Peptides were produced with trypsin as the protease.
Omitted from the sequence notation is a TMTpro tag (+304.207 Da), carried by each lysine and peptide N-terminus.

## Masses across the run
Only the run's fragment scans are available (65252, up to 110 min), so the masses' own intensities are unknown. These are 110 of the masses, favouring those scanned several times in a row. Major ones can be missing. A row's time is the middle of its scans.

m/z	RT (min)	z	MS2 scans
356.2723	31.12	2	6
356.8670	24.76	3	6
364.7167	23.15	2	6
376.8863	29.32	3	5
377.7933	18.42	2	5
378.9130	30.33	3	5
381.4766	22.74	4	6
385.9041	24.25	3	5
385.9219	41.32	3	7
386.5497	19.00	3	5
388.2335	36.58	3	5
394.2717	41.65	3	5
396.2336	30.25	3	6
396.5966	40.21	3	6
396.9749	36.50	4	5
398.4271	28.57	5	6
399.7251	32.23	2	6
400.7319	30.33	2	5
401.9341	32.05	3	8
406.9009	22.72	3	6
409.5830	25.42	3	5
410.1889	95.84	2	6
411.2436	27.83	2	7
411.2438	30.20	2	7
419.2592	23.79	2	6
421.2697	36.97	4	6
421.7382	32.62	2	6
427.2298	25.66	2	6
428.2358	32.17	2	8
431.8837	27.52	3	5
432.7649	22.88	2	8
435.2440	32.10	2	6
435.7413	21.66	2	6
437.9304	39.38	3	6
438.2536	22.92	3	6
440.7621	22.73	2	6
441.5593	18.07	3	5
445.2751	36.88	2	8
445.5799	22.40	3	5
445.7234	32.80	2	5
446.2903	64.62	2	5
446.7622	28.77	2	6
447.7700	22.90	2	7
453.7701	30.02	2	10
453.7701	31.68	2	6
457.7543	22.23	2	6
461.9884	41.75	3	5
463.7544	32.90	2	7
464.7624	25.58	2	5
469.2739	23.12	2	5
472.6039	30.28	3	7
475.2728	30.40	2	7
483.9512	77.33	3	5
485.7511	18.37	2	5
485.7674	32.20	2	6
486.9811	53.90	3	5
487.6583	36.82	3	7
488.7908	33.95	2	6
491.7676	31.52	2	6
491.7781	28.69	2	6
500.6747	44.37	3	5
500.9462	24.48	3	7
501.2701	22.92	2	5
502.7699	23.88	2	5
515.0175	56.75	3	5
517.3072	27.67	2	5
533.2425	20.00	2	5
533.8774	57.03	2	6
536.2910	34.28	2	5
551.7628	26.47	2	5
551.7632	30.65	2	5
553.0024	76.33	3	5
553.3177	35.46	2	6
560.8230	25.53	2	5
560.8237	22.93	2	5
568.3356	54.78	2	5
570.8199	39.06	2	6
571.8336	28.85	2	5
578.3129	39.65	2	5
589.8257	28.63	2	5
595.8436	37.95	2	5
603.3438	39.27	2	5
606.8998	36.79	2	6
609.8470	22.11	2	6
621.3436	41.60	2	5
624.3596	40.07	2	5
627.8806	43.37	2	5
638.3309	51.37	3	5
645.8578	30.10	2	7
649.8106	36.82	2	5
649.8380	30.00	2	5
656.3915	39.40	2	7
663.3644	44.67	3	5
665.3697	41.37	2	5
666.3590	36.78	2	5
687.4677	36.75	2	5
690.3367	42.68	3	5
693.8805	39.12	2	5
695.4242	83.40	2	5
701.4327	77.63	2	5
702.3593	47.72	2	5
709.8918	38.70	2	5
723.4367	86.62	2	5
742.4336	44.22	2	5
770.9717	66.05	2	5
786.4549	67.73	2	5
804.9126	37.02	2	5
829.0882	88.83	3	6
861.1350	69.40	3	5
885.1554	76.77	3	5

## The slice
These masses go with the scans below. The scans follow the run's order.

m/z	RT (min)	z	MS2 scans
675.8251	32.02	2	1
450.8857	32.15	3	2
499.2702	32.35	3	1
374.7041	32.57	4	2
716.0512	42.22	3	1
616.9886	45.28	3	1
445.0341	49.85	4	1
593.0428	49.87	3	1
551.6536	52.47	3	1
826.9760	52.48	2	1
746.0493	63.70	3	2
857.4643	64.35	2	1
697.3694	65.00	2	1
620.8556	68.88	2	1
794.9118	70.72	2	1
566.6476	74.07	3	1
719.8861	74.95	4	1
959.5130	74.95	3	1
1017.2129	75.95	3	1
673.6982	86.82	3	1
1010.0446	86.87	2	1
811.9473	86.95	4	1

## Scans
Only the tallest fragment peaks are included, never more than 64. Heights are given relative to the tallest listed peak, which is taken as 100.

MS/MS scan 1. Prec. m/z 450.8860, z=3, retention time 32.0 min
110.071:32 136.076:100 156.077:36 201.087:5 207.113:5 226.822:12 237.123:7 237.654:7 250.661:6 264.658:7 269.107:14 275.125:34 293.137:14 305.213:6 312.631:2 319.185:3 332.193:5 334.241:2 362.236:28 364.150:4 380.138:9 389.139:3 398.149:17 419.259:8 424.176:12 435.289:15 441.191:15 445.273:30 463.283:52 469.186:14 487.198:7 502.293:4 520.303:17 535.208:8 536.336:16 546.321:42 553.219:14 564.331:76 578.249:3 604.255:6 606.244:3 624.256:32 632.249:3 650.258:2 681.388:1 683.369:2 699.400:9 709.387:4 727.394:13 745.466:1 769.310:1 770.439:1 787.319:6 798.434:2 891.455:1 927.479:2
Peak labels:
m/z 110.07: imm H
m/z 136.08: imm Y
m/z 156.08: y1+
m/z 201.09: internal AE
m/z 269.11: internal MH
m/z 275.13: y2-H2O+
m/z 293.14: y2+
m/z 305.21: intact tag
m/z 312.63: y5++
m/z 334.24: a1+
m/z 362.24: b1+
m/z 364.15: internal YAE
m/z 380.14: internal EMH-H2O
m/z 398.15: internal EMH
m/z 424.18: y3+
m/z 435.29: a2+
m/z 445.27: b2-H2O+
m/z 463.28: b2+
m/z 469.19: internal AEMH
m/z 535.21: y4-H2O+
m/z 536.34: a3+
m/z 546.32: b3-H2O+
m/z 553.22: y4+
m/z 564.33: b3+
m/z 606.24: y5-H2O+
m/z 624.26: y5+
m/z 699.40: a4+
m/z 709.39: b4-H2O+
m/z 727.39: b4+
m/z 769.31: y6-H2O+
m/z 770.44: a5+
m/z 787.32: y6+
m/z 798.43: b5+
m/z 927.48: b6+
First choice: GTTYAEMHH
Probability: 0.99
Not ruled out: none

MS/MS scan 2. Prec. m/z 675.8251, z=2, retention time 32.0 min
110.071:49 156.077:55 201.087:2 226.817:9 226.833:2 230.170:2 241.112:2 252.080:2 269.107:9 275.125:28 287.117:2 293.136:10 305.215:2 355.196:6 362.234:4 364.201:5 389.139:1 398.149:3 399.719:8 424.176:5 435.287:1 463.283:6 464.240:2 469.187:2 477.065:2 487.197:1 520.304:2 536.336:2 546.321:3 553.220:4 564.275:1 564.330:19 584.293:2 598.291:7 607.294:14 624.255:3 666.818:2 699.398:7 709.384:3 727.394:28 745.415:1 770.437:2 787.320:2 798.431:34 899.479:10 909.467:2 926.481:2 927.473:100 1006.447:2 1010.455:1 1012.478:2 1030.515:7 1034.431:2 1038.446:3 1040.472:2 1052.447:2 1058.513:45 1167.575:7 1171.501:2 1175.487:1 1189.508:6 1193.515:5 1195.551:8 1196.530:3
The same neutral mass as scan 1, in a different charge state and at about the same time. The peaks in common include scan 1's b5+, b6+, y1+, y2+, y3+, y4+, y5+ and y6+.
Peak labels:
m/z 110.07: imm H
m/z 156.08: y1+
m/z 201.09: internal AE
m/z 241.11: internal MH-CO
m/z 269.11: internal MH
m/z 275.13: y2-H2O+
m/z 293.14: y2+
m/z 305.22: intact tag
m/z 362.23: b1+
m/z 398.15: internal EMH
m/z 424.18: y3+
m/z 435.29: a2+
m/z 463.28: b2+
m/z 469.19: internal AEMH
m/z 536.34: a3+
m/z 546.32: b3-H2O+
m/z 553.22: y4+
m/z 564.33: b3+
m/z 598.29: b8++
m/z 624.26: y5+
m/z 666.82: precursor-H2O++
m/z 699.40: a4+
m/z 709.38: b4-H2O+
m/z 727.39: b4+
m/z 770.44: a5+
m/z 787.32: y6+
m/z 798.43: b5+
m/z 899.48: a6+
m/z 909.47: b6-H2O+
m/z 927.47: b6+
m/z 1030.52: a7+
m/z 1058.51: b7+
First choice: GTTYAEMHH
Probability: 0.99
Not ruled out: none

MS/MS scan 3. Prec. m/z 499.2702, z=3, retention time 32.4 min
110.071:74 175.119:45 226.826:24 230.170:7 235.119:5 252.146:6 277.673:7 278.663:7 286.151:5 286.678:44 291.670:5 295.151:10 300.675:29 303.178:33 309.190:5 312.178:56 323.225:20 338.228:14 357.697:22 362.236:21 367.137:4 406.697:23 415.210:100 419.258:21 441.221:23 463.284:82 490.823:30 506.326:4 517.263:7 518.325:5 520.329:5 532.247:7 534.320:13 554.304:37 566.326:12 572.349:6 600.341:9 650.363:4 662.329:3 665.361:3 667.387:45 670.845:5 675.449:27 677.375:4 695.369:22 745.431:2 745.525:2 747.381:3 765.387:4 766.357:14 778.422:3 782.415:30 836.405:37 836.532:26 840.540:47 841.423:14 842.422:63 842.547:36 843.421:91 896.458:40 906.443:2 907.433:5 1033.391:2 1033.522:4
Peak labels:
m/z 110.07: imm H
m/z 175.12: y1+
m/z 291.67: b3-H2O++
m/z 295.15: y2-NH3+
m/z 300.68: b3++
m/z 312.18: y2+
m/z 357.70: b4++
m/z 362.24: b1+
m/z 367.14: internal HND
m/z 406.70: b5-NH3++
m/z 415.21: b5++
m/z 441.22: y3+
m/z 463.28: b2+
m/z 517.26: y8++
m/z 554.30: y4+
m/z 572.35: a3+
m/z 600.34: b3+
m/z 650.36: y5-NH3+
m/z 667.39: y5+
m/z 765.39: y6-NH3+
m/z 782.42: y6+
m/z 896.46: y7+
m/z 1033.52: y8+
First choice: GTHNDLLEHR
Probability: 0.99
Not ruled out: none

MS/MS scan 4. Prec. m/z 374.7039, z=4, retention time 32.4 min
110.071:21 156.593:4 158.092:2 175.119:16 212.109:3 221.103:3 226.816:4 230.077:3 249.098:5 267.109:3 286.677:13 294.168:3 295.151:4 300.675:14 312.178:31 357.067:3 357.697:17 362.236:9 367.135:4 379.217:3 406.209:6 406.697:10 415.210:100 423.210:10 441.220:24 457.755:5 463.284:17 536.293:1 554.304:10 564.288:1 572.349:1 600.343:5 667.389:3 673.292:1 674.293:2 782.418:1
The same neutral mass as scan 3, in a different charge state and at about the same time. Recurring here: scan 3's b4++, b5++, y1+, y2+, y3+, y4+, y5+ and y6+.
Peak labels:
m/z 110.07: imm H
m/z 156.59: y2++
m/z 158.09: y1-NH3+
m/z 175.12: y1+
m/z 212.11: y3-H2O++
m/z 230.08: internal ND
m/z 249.10: internal EH-H2O
m/z 267.11: internal EH
m/z 294.17: y2-H2O+
m/z 295.15: y2-NH3+
m/z 300.68: b3++
m/z 312.18: y2+
m/z 357.70: b4++
m/z 362.24: b1+
m/z 367.14: internal HND
m/z 406.21: b5-H2O++
m/z 406.70: b5-NH3++
m/z 415.21: b5++
m/z 423.21: y3-H2O+
m/z 441.22: y3+
m/z 463.28: b2+
m/z 536.29: y4-H2O+
m/z 554.30: y4+
m/z 572.35: a3+
m/z 600.34: b3+
m/z 667.39: y5+
m/z 782.42: y6+
First choice: GTHNDLLEHR
Probability: 0.99
Not ruled out: none

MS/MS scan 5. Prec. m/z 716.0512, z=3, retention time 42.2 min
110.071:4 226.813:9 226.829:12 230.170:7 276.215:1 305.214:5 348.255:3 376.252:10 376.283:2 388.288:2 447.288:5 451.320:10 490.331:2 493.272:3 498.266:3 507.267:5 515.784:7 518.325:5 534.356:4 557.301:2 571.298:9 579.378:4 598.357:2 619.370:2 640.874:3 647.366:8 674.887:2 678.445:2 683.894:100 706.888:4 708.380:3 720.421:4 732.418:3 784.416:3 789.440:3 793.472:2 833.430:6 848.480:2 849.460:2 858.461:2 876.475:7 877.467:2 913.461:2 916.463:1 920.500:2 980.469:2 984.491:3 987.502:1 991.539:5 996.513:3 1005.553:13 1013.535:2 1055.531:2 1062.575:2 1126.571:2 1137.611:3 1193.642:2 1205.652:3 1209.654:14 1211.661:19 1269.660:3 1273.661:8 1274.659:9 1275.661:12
Peak labels:
m/z 110.07: imm H
m/z 305.21: intact tag
m/z 348.26: a1+
m/z 376.25: b1+
m/z 451.32: y1+
m/z 498.27: b7-H2O++
m/z 507.27: b7++
m/z 571.30: b8++
m/z 579.38: y2+
m/z 678.45: y3+
m/z 732.42: b4+
m/z 789.44: b5+
m/z 793.47: y4+
m/z 848.48: a6+
m/z 858.46: b6-H2O+
m/z 876.48: b6+
m/z 996.51: b7-NH3+
m/z 1005.55: y6+
m/z 1013.54: b7+
First choice: ALNEGSHQPDDVQK
Probability: 0.99
Not ruled out: none
Probable second peptide in the scan: AAAEGEM(+15.99)K (2+, m/z 715.89): b2+ 447.29, b3+ 518.33, y2+ 598.36, b4+ 647.37, y4+ 784.42, b6+ 833.43, y5+ 913.46, b7+ 980.47, y6+ 984.49, y7+ 1055.53

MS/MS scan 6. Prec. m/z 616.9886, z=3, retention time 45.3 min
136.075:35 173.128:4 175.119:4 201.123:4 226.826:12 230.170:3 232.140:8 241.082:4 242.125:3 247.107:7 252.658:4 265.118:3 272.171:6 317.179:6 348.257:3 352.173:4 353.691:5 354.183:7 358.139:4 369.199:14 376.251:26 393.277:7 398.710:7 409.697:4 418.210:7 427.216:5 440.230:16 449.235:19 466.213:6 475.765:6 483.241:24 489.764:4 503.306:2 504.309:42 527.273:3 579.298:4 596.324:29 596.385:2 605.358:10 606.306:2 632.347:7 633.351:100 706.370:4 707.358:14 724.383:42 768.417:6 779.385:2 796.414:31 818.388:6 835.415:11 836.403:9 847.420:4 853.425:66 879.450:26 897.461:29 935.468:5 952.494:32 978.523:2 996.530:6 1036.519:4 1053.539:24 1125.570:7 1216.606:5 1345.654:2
Peak labels:
m/z 136.08: imm Y
m/z 173.13: internal TV-CO
m/z 175.12: y1+
m/z 201.12: internal TV
m/z 232.14: y2+
m/z 242.13: y4++
m/z 247.11: internal YT-H2O
m/z 265.12: internal YT
m/z 348.26: a1+
m/z 352.17: y3-NH3+
m/z 354.18: y6-NH3++
m/z 369.20: y3+
m/z 376.25: b1+
m/z 418.21: y7-H2O++
m/z 427.22: y7++
m/z 466.21: y4-NH3+
m/z 483.24: y4+
m/z 504.31: b2+
m/z 527.27: y9++
m/z 579.30: y5-NH3+
m/z 596.32: y5+
m/z 605.36: a3+
m/z 633.35: b3+
m/z 707.36: y6-NH3+
m/z 724.38: y6+
m/z 768.42: a4+
m/z 779.39: b4-NH3+
m/z 796.41: b4+
m/z 835.42: y7-H2O+
m/z 836.40: y7-NH3+
m/z 853.43: y7+
m/z 879.45: b5-H2O+
m/z 897.46: b5+
m/z 935.47: y8-NH3+
m/z 952.49: y8+
m/z 978.52: b6-H2O+
m/z 996.53: b6+
m/z 1036.52: y9-NH3+
m/z 1053.54: y9+
m/z 1125.57: b7+
m/z 1216.61: y10+
m/z 1345.65: y11+
First choice: AQEYTVEQLNHGR
Probability: 0.99
Not ruled out: none

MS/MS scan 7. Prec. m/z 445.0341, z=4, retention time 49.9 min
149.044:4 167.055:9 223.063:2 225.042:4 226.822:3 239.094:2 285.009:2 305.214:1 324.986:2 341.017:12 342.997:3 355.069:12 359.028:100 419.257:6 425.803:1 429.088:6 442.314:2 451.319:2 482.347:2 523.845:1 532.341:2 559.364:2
Peak labels:
m/z 305.21: intact tag
m/z 419.26: b1+
m/z 442.31: y2++
m/z 451.32: y1+
m/z 523.85: y3++
m/z 532.34: b2+
m/z 559.36: y4++
First choice: NIQAYKK
Probability: 0.90
Not ruled out: none

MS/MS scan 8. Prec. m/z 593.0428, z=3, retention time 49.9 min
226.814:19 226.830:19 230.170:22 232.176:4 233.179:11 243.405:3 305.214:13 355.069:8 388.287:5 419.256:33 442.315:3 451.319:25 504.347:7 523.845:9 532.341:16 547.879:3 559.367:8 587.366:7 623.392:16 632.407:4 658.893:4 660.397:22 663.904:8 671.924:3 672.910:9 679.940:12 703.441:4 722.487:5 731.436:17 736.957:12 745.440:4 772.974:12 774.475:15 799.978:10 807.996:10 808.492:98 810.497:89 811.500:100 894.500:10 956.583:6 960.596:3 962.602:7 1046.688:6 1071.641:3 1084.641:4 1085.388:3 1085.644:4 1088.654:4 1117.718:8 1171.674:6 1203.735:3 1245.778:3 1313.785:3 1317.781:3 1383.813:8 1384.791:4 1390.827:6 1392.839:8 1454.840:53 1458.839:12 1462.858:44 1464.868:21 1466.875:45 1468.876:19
The same neutral mass as scan 7, at another charge and at about the same time. Recurring here: scan 7's b1+, b2+, y1+, y2++, y3++ and y4++.
Peak labels:
m/z 305.21: intact tag
m/z 419.26: b1+
m/z 442.32: y2++
m/z 451.32: y1+
m/z 504.35: a2+
m/z 523.85: y3++
m/z 532.34: b2+
m/z 559.37: y4++
m/z 587.37: precursor-NH3+++
m/z 623.39: y5++
m/z 632.41: a3+
m/z 660.40: b3+
m/z 663.90: b6++
m/z 679.94: y6++
m/z 703.44: a4+
m/z 731.44: b4+
m/z 894.50: b5+
m/z 1046.69: y3+
m/z 1117.72: y4+
m/z 1245.78: y5+
First choice: NIQAYKK
Probability: 0.99
Not ruled out: none

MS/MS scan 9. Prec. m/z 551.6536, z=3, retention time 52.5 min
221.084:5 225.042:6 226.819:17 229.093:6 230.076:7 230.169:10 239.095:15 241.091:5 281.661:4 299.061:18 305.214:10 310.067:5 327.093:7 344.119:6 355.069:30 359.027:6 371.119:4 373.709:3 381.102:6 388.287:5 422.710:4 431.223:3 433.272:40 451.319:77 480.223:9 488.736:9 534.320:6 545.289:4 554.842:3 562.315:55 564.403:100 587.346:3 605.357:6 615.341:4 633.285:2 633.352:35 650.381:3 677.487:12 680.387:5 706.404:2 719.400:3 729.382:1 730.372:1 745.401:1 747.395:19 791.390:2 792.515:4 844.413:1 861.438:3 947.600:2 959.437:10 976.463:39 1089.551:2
Peak labels:
m/z 229.09: internal NN
m/z 230.08: internal ND
m/z 305.21: intact tag
m/z 344.12: internal NND
m/z 433.27: b1+
m/z 451.32: y1+
m/z 534.32: a2+
m/z 545.29: b2-NH3+
m/z 562.32: b2+
m/z 564.40: y2+
m/z 605.36: a3+
m/z 615.34: b3-H2O+
m/z 633.35: b3+
m/z 677.49: y3+
m/z 719.40: a4+
m/z 729.38: b4-H2O+
m/z 730.37: b4-NH3+
m/z 747.40: b4+
m/z 792.52: y4+
m/z 844.41: b5-NH3+
m/z 861.44: b5+
m/z 959.44: b6-NH3+
m/z 976.46: b6+
m/z 1089.55: b7+
First choice: QEANNDILK
Probability: 0.99
Not ruled out: none

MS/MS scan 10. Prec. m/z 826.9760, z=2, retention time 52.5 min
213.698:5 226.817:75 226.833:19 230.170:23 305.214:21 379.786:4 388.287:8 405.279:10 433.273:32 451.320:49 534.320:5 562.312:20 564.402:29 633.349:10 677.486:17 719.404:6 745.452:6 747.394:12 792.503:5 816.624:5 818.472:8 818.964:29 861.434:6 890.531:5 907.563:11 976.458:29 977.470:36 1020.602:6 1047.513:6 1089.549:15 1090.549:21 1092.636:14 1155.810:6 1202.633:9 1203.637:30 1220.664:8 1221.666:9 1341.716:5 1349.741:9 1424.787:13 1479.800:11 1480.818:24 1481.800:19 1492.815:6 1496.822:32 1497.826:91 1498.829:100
Same neutral mass as scan 9, at another charge and at about the same time. The peaks in common include that scan's b4+, b5+, b6+, b7+, y1+, y2+, y3+ and y4+.
Peak labels:
m/z 305.21: intact tag
m/z 405.28: a1+
m/z 433.27: b1+
m/z 451.32: y1+
m/z 534.32: a2+
m/z 562.31: b2+
m/z 564.40: y2+
m/z 633.35: b3+
m/z 677.49: y3+
m/z 719.40: a4+
m/z 747.39: b4+
m/z 792.50: y4+
m/z 818.47: precursor-NH3++
m/z 861.43: b5+
m/z 976.46: b6+
m/z 977.47: b6+ isotope
m/z 1020.60: y6+
m/z 1089.55: b7+
m/z 1202.63: b8+
m/z 1203.64: y8-NH3+
m/z 1220.66: y8+
m/z 1221.67: y8+ isotope
First choice: QEANNDILK
Probability: 0.99
Not ruled out: none

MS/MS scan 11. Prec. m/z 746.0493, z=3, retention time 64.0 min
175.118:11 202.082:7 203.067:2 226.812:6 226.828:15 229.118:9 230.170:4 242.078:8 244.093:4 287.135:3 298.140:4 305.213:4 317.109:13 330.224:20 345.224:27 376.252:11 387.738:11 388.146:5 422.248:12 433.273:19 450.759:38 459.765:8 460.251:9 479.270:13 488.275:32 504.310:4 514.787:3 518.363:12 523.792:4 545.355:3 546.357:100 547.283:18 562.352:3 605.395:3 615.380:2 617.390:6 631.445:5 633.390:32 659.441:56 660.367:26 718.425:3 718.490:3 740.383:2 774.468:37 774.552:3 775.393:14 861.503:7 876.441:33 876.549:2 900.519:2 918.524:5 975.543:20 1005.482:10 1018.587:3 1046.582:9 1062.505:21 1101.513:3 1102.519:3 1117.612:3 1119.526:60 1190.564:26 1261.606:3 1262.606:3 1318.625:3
Peak labels:
m/z 175.12: y1+
m/z 202.08: internal SGG
m/z 203.07: internal N(+0.98)S
m/z 229.12: internal IN(+0.98)
m/z 244.09: internal GGE
m/z 305.21: intact tag
m/z 317.11: internal N(+0.98)SGG
m/z 345.22: y3+
m/z 376.25: b1+
m/z 433.27: b2+
m/z 460.25: y4+
m/z 518.36: a3+
m/z 546.36: b3+
m/z 547.28: y5+
m/z 631.45: a4+
m/z 659.44: b4+
m/z 660.37: y6+
m/z 774.47: b5+
m/z 775.39: y7+
m/z 861.50: b6+
m/z 876.44: y8+
m/z 900.52: b7-H2O+
m/z 918.52: b7+
m/z 975.54: b8+
m/z 1005.48: y9+
m/z 1018.59: a9+
m/z 1046.58: b9+
m/z 1062.51: y10+
m/z 1101.51: y11-H2O+
m/z 1102.52: y11-H2O+ isotope
m/z 1117.61: b10+
m/z 1119.53: y11+
m/z 1190.56: y12+
m/z 1261.61: y13+
m/z 1262.61: y13+ isotope
m/z 1318.63: y14+
First choice: AGLIN(+0.98)SGGAAGGETDLSDAVR
Probability: 0.99
Not ruled out: none

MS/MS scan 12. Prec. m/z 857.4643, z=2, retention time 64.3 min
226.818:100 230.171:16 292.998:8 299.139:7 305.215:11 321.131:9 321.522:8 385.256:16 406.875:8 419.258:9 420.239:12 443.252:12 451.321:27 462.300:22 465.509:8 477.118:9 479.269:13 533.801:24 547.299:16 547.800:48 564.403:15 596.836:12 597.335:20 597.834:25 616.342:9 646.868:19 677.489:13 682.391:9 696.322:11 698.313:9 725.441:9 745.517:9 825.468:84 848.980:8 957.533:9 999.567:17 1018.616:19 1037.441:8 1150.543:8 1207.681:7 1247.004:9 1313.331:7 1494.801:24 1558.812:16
Peak labels:
m/z 305.22: intact tag
m/z 420.24: b1+
m/z 451.32: y1+
m/z 564.40: y2+
m/z 677.49: y3+
m/z 696.32: b3+
m/z 825.47: precursor-CH4SO++
m/z 1018.62: y6+
m/z 1037.44: b6+
m/z 1150.54: b7+
First choice: DM(+15.99)EPEDLLK
Probability: 0.90
Not ruled out: none

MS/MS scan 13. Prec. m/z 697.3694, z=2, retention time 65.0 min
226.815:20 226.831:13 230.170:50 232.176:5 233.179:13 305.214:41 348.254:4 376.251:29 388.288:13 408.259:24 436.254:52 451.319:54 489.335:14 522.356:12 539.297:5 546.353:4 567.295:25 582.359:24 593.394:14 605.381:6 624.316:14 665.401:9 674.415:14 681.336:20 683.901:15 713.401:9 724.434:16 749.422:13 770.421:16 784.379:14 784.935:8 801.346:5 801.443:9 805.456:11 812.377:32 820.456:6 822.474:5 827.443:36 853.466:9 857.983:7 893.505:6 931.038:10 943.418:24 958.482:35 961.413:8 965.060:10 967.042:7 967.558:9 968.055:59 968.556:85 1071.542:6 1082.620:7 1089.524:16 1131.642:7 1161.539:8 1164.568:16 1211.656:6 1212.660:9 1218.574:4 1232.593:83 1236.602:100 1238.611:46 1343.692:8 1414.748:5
Peak labels:
m/z 305.21: intact tag
m/z 408.26: a1+
m/z 436.25: b1+
m/z 451.32: y1+
m/z 539.30: a2+
m/z 567.30: b2+
m/z 582.36: y2+
m/z 624.32: b3+
m/z 681.34: b4+
m/z 713.40: y3+
m/z 770.42: y4+
m/z 784.38: a5+
m/z 812.38: b5+
m/z 827.44: y5+
m/z 943.42: b6+
m/z 958.48: y6+
First choice: MMGGMMK
Probability: 0.99
Not ruled out: none
Probable second peptide in the scan: ALGQMKEMAAK (3+, m/z 697.41): b2+ 489.34, y2+ 522.36, b3+ 546.35, y3+ 593.39, b4+ 674.42, y4+ 724.43, b5+ 805.46

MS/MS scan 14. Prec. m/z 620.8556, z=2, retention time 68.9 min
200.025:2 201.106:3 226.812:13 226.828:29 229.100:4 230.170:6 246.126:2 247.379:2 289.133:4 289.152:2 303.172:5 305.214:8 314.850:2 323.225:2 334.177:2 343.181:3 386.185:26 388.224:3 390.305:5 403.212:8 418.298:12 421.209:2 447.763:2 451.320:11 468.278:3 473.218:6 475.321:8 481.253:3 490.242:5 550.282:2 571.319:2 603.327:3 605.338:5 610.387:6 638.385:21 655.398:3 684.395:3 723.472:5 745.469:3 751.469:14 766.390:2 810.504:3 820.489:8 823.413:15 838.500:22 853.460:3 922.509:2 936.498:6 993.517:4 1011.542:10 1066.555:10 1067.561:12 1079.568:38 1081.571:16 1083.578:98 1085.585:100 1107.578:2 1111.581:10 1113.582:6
Peak labels:
m/z 289.13: y2-NH3+
m/z 305.21: intact tag
m/z 334.18: internal GYL
m/z 386.19: y3-NH3+
m/z 390.31: a1+
m/z 403.21: y3+
m/z 418.30: b1+
m/z 421.21: internal GYLS
m/z 473.22: y4-NH3+
m/z 475.32: b2+
m/z 490.24: y4+
m/z 603.33: y5+
m/z 610.39: a3+
m/z 638.39: b3+
m/z 723.47: a4+
m/z 751.47: b4+
m/z 766.39: y6+
m/z 810.50: a5+
m/z 820.49: b5-H2O+
m/z 823.41: y7+
m/z 838.50: b5+
First choice: LGYLSPMR
Probability: 0.99
Not ruled out: none

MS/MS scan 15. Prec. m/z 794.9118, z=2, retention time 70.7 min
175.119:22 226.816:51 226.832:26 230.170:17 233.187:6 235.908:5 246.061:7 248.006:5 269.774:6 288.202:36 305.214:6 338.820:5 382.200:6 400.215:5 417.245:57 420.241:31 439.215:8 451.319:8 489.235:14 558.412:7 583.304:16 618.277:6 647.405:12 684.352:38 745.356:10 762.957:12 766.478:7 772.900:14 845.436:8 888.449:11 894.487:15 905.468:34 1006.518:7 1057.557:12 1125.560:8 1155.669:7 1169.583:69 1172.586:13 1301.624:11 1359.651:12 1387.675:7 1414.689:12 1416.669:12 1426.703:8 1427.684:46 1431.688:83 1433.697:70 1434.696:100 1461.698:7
Peak labels:
m/z 175.12: y1+
m/z 288.20: y2+
m/z 305.21: intact tag
m/z 400.22: y3-NH3+
m/z 417.25: y3+
m/z 420.24: b1+
m/z 489.24: internal PLYD
m/z 583.30: b2+
m/z 618.28: internal PLYDE
m/z 684.35: b3+
m/z 888.45: y7-NH3+
m/z 894.49: b5+
m/z 905.47: y7+
m/z 1006.52: y8+
m/z 1057.56: b6+
m/z 1169.58: y9+
m/z 1172.59: b7+
m/z 1301.62: b8+
First choice: DYTPLYDELR
Probability: 0.99
Not ruled out: none

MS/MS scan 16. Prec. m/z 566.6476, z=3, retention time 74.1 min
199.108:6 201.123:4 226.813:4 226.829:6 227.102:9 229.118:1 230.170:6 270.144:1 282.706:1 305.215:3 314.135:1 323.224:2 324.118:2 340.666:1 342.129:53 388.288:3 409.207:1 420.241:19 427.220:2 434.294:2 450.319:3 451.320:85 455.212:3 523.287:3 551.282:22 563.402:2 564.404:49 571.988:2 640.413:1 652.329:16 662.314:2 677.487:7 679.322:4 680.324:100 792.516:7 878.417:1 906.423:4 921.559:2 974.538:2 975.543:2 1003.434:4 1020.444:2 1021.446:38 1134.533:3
Against scan 12, the neutral mass is about 15.99 Da lighter. Shared peaks include scan 12's b1+, y1+, y2+ and y3+. Shifted by that mass: scan 12's b3+ to 680.32, b6+ to 1021.45, b7+ to 1134.53.
Peak labels:
m/z 199.11: internal EP-CO
m/z 201.12: internal DL-CO
m/z 227.10: internal EP
m/z 229.12: internal DL
m/z 282.71: y2++
m/z 305.22: intact tag
m/z 324.12: internal PED-H2O
m/z 342.13: internal PED
m/z 420.24: b1+
m/z 434.29: y1-NH3+
m/z 451.32: y1+
m/z 455.21: internal PEDL
m/z 523.29: a2+
m/z 551.28: b2+
m/z 564.40: y2+
m/z 652.33: a3+
m/z 662.31: b3-H2O+
m/z 677.49: y3+
m/z 680.32: b3+
m/z 792.52: y4+
m/z 906.42: b5+
m/z 921.56: y5+
m/z 1003.43: b6-H2O+
m/z 1021.45: b6+
m/z 1134.53: b7+
First choice: DMEPEDLLK
Probability: 0.99
Not ruled out: none

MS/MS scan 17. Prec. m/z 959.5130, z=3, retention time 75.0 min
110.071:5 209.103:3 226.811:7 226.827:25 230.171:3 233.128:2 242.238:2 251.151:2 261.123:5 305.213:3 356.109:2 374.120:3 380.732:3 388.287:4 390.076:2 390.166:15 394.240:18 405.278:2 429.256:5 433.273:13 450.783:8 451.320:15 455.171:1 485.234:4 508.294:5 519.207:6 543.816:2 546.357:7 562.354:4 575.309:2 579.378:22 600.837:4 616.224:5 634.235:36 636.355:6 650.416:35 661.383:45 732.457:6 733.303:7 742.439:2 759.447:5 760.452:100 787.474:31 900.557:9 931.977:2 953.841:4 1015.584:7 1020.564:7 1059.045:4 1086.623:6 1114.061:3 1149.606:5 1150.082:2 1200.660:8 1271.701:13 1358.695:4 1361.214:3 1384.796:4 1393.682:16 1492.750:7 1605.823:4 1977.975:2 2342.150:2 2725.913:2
Peak labels:
m/z 110.07: imm H
m/z 209.10: internal HA
m/z 233.13: internal PY-CO
m/z 251.15: internal IH
m/z 261.12: internal PY
m/z 305.21: intact tag
m/z 356.11: internal EED-H2O
m/z 374.12: internal EED
m/z 390.17: internal PYE
m/z 394.24: y4++
m/z 405.28: a1+
m/z 433.27: b1+
m/z 450.78: y5++
m/z 451.32: y1+
m/z 508.29: y6++
m/z 519.21: internal PYEE
m/z 543.82: y7++
m/z 546.36: b2+
m/z 562.35: y2-NH3+
m/z 579.38: y2+
m/z 600.84: y8++
m/z 634.24: internal PYEED
m/z 636.36: y9++
m/z 650.42: y3+
m/z 661.38: b3+
m/z 732.46: a4+
m/z 733.30: internal PYEEDV
m/z 760.45: b4+
m/z 787.47: y4+
m/z 900.56: y5+
m/z 953.84: precursor-NH3+++
m/z 1015.58: y6+
m/z 1020.56: b6+
m/z 1059.05: y16++
m/z 1086.62: y7+
m/z 1114.06: b17++
m/z 1149.61: b7+
m/z 1200.66: y8+
m/z 1271.70: y9+
m/z 1384.80: y10+
m/z 1393.68: b9+
m/z 1492.75: b10+
m/z 1605.82: b11+
First choice: QLDVPYEEDVIANADIHAQK
Probability: 0.99
Not ruled out: none

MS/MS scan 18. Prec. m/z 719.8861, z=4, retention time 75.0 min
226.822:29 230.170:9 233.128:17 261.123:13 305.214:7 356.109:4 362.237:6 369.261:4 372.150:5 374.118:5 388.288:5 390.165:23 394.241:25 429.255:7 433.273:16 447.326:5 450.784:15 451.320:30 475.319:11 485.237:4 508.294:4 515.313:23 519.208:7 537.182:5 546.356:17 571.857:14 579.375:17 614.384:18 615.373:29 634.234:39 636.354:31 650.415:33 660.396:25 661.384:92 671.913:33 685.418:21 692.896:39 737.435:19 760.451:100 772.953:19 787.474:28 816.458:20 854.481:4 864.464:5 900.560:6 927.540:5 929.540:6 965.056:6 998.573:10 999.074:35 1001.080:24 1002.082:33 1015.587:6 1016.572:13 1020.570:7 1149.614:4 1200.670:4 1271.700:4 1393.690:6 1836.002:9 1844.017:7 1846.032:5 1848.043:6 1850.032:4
Same neutral mass as scan 17, at another charge and at about the same time. Shared peaks include that scan's y4++, y5+, y5++, y6+, y6++, y8+, y9+ and y9++.
Peak labels:
m/z 233.13: internal PY-CO
m/z 261.12: internal PY
m/z 305.21: intact tag
m/z 356.11: internal EED-H2O
m/z 372.15: internal ANAD
m/z 374.12: internal EED
m/z 390.17: internal PYE
m/z 394.24: y4++
m/z 433.27: b1+
m/z 450.78: y5++
m/z 451.32: y1+
m/z 508.29: y6++
m/z 519.21: internal PYEE
m/z 537.18: internal YEED
m/z 546.36: b2+
m/z 579.38: y2+
m/z 634.23: internal PYEED
m/z 636.35: y9++
m/z 650.42: y3+
m/z 661.38: b3+
m/z 692.90: y10++
m/z 760.45: b4+
m/z 787.47: y4+
m/z 864.46: y13++
m/z 900.56: y5+
m/z 1015.59: y6+
m/z 1020.57: b6+
m/z 1149.61: b7+
m/z 1200.67: y8+
m/z 1271.70: y9+
m/z 1393.69: b9+
First choice: QLDVPYEEDVIANADIHAQK
Probability: 0.99
Not ruled out: none
Probable second peptide in the scan: KYEISLMAYK (3+, m/z 720.10): y2+ 614.38, y3+ 685.42, y4+ 816.46, y5+ 929.54, y6+ 1016.57

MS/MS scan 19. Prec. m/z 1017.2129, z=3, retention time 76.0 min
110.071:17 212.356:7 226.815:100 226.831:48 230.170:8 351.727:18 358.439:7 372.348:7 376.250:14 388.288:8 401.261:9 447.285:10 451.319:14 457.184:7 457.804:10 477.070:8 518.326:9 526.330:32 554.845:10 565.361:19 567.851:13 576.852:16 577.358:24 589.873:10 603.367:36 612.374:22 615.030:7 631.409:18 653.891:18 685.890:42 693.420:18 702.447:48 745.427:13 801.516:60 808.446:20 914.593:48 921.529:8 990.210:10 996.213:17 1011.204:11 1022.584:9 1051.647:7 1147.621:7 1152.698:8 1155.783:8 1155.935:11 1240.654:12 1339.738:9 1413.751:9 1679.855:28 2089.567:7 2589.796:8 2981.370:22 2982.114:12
Peak labels:
m/z 110.07: imm H
m/z 376.25: b1+
m/z 447.29: b2+
m/z 451.32: y1+
m/z 457.18: internal HTAM(+15.99)
m/z 518.33: b3+
m/z 526.33: b8++
m/z 565.36: y2+
m/z 567.85: b9-H2O++
m/z 576.85: b9++
m/z 603.37: b10-H2O++
m/z 612.37: b10++
m/z 631.41: b4+
m/z 685.89: b11++
m/z 693.42: y3+
m/z 702.45: b5+
m/z 801.52: b6+
m/z 808.45: y4+
m/z 914.59: b7+
m/z 921.53: y5+
m/z 1011.20: precursor-H2O+++
m/z 1022.58: y6+
m/z 1051.65: b8+
m/z 1152.70: b9+
m/z 1240.65: y7+
m/z 1679.86: y12+
First choice: AAAIAVIHTAM(+15.99)PAGDVW(+31.99)TIDQNK
Probability: 0.90
Not ruled out: none

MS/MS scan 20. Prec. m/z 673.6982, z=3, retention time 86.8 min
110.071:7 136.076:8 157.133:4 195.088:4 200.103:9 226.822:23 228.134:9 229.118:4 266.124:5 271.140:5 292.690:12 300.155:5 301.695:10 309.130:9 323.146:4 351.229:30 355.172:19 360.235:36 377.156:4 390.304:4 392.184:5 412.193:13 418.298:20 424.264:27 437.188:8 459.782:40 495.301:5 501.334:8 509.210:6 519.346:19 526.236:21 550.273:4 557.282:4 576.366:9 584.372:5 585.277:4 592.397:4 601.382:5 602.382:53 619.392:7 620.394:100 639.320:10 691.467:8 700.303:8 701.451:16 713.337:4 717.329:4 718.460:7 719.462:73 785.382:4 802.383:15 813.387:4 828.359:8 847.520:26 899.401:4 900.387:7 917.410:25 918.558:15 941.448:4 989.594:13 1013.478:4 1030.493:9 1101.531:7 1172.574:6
Peak labels:
m/z 110.07: imm H
m/z 136.08: imm Y
m/z 195.09: internal GH
m/z 200.10: y2-H2O+
m/z 228.13: internal VQ
m/z 229.12: internal ID
m/z 266.12: internal HQ
m/z 271.14: internal QAA
m/z 300.16: internal AID
m/z 309.13: internal NGH
m/z 323.15: internal GHQ
m/z 355.17: y3+
m/z 390.30: a1+
m/z 392.18: internal IDY
m/z 412.19: y4+
m/z 418.30: b1+
m/z 437.19: internal NGHQ
m/z 501.33: b2-H2O+
m/z 509.21: y5-NH3+
m/z 519.35: b2+
m/z 526.24: y5+
m/z 592.40: a3+
m/z 602.38: b3-H2O+
m/z 620.39: b3+
m/z 639.32: y6+
m/z 691.47: a4+
m/z 701.45: b4-H2O+
m/z 719.46: b4+
m/z 802.38: y7+
m/z 847.52: b5+
m/z 899.40: y8-H2O+
m/z 900.39: y8-NH3+
m/z 917.41: y8+
m/z 918.56: b6+
m/z 989.59: b7+
m/z 1030.49: y9+
m/z 1101.53: y10+
m/z 1172.57: y11+
First choice: ITTVQAAIDYINGHQA
Probability: 0.99
Not ruled out: none

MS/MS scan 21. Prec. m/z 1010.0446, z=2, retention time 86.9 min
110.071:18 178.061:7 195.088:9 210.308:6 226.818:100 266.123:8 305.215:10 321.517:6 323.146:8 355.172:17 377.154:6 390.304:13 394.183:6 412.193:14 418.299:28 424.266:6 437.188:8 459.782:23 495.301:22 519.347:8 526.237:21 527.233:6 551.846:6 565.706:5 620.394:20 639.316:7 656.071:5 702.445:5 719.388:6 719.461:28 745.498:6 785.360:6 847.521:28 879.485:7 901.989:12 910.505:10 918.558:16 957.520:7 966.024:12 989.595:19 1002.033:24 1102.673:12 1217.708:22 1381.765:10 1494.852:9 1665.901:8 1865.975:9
Same neutral mass as scan 20, in a different charge state and at about the same time. The peaks in common include that scan's b4+, b5+, b6+, b7+, y3+, y4+, y5+ and y6+.
Peak labels:
m/z 110.07: imm H
m/z 195.09: internal GH
m/z 266.12: internal HQ
m/z 305.22: intact tag
m/z 323.15: internal GHQ
m/z 355.17: y3+
m/z 390.30: a1+
m/z 394.18: y4-H2O+
m/z 412.19: y4+
m/z 418.30: b1+
m/z 437.19: internal NGHQ
m/z 519.35: b2+
m/z 526.24: y5+
m/z 620.39: b3+
m/z 639.32: y6+
m/z 719.46: b4+
m/z 785.36: y7-NH3+
m/z 847.52: b5+
m/z 918.56: b6+
m/z 989.60: b7+
m/z 1102.67: b8+
m/z 1217.71: b9+
First choice: ITTVQAAIDYINGHQA
Probability: 0.99
Not ruled out: none

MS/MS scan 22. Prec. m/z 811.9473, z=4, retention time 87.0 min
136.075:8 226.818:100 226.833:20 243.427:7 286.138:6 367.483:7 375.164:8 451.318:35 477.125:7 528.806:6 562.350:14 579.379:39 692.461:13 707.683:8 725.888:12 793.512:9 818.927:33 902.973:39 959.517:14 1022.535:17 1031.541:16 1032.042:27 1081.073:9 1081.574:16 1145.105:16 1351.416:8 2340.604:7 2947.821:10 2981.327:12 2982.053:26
Peak labels:
m/z 136.08: imm Y
m/z 451.32: y1+
m/z 562.35: y2-NH3+
m/z 579.38: y2+
m/z 692.46: y3+
m/z 725.89: b9++
m/z 793.51: y4+
m/z 818.93: b10++
m/z 902.97: b12++
m/z 959.52: b13++
m/z 1022.54: b15-H2O++
m/z 1031.54: b15++
m/z 1032.04: b15++ isotope
m/z 1081.07: b16++
m/z 1081.57: b16++ isotope
m/z 1145.11: b17++
First choice: IYDQMLRPEWPALGSVQYTIQK
Probability: 0.99
Not ruled out: none

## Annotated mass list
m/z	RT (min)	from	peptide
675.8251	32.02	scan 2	GTTYAEMHH
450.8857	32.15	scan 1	GTTYAEMHH
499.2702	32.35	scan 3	GTHNDLLEHR
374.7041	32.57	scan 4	GTHNDLLEHR
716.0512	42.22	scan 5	ALNEGSHQPDDVQK
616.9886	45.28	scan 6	AQEYTVEQLNHGR
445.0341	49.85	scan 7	NIQAYKK
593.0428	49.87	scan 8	NIQAYKK
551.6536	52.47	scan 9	QEANNDILK
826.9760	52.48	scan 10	QEANNDILK
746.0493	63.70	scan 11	AGLIN(+0.98)SGGAAGGETDLSDAVR
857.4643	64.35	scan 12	DM(+15.99)EPEDLLK
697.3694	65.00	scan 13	MMGGMMK
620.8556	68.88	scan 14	LGYLSPMR
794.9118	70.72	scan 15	DYTPLYDELR
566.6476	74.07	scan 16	DMEPEDLLK
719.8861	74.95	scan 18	QLDVPYEEDVIANADIHAQK
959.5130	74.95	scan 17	QLDVPYEEDVIANADIHAQK
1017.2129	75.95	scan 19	AAAIAVIHTAM(+15.99)PAGDVW(+31.99)TIDQNK
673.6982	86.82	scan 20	ITTVQAAIDYINGHQA
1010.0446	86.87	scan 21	ITTVQAAIDYINGHQA
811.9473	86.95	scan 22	IYDQMLRPEWPALGSVQYTIQK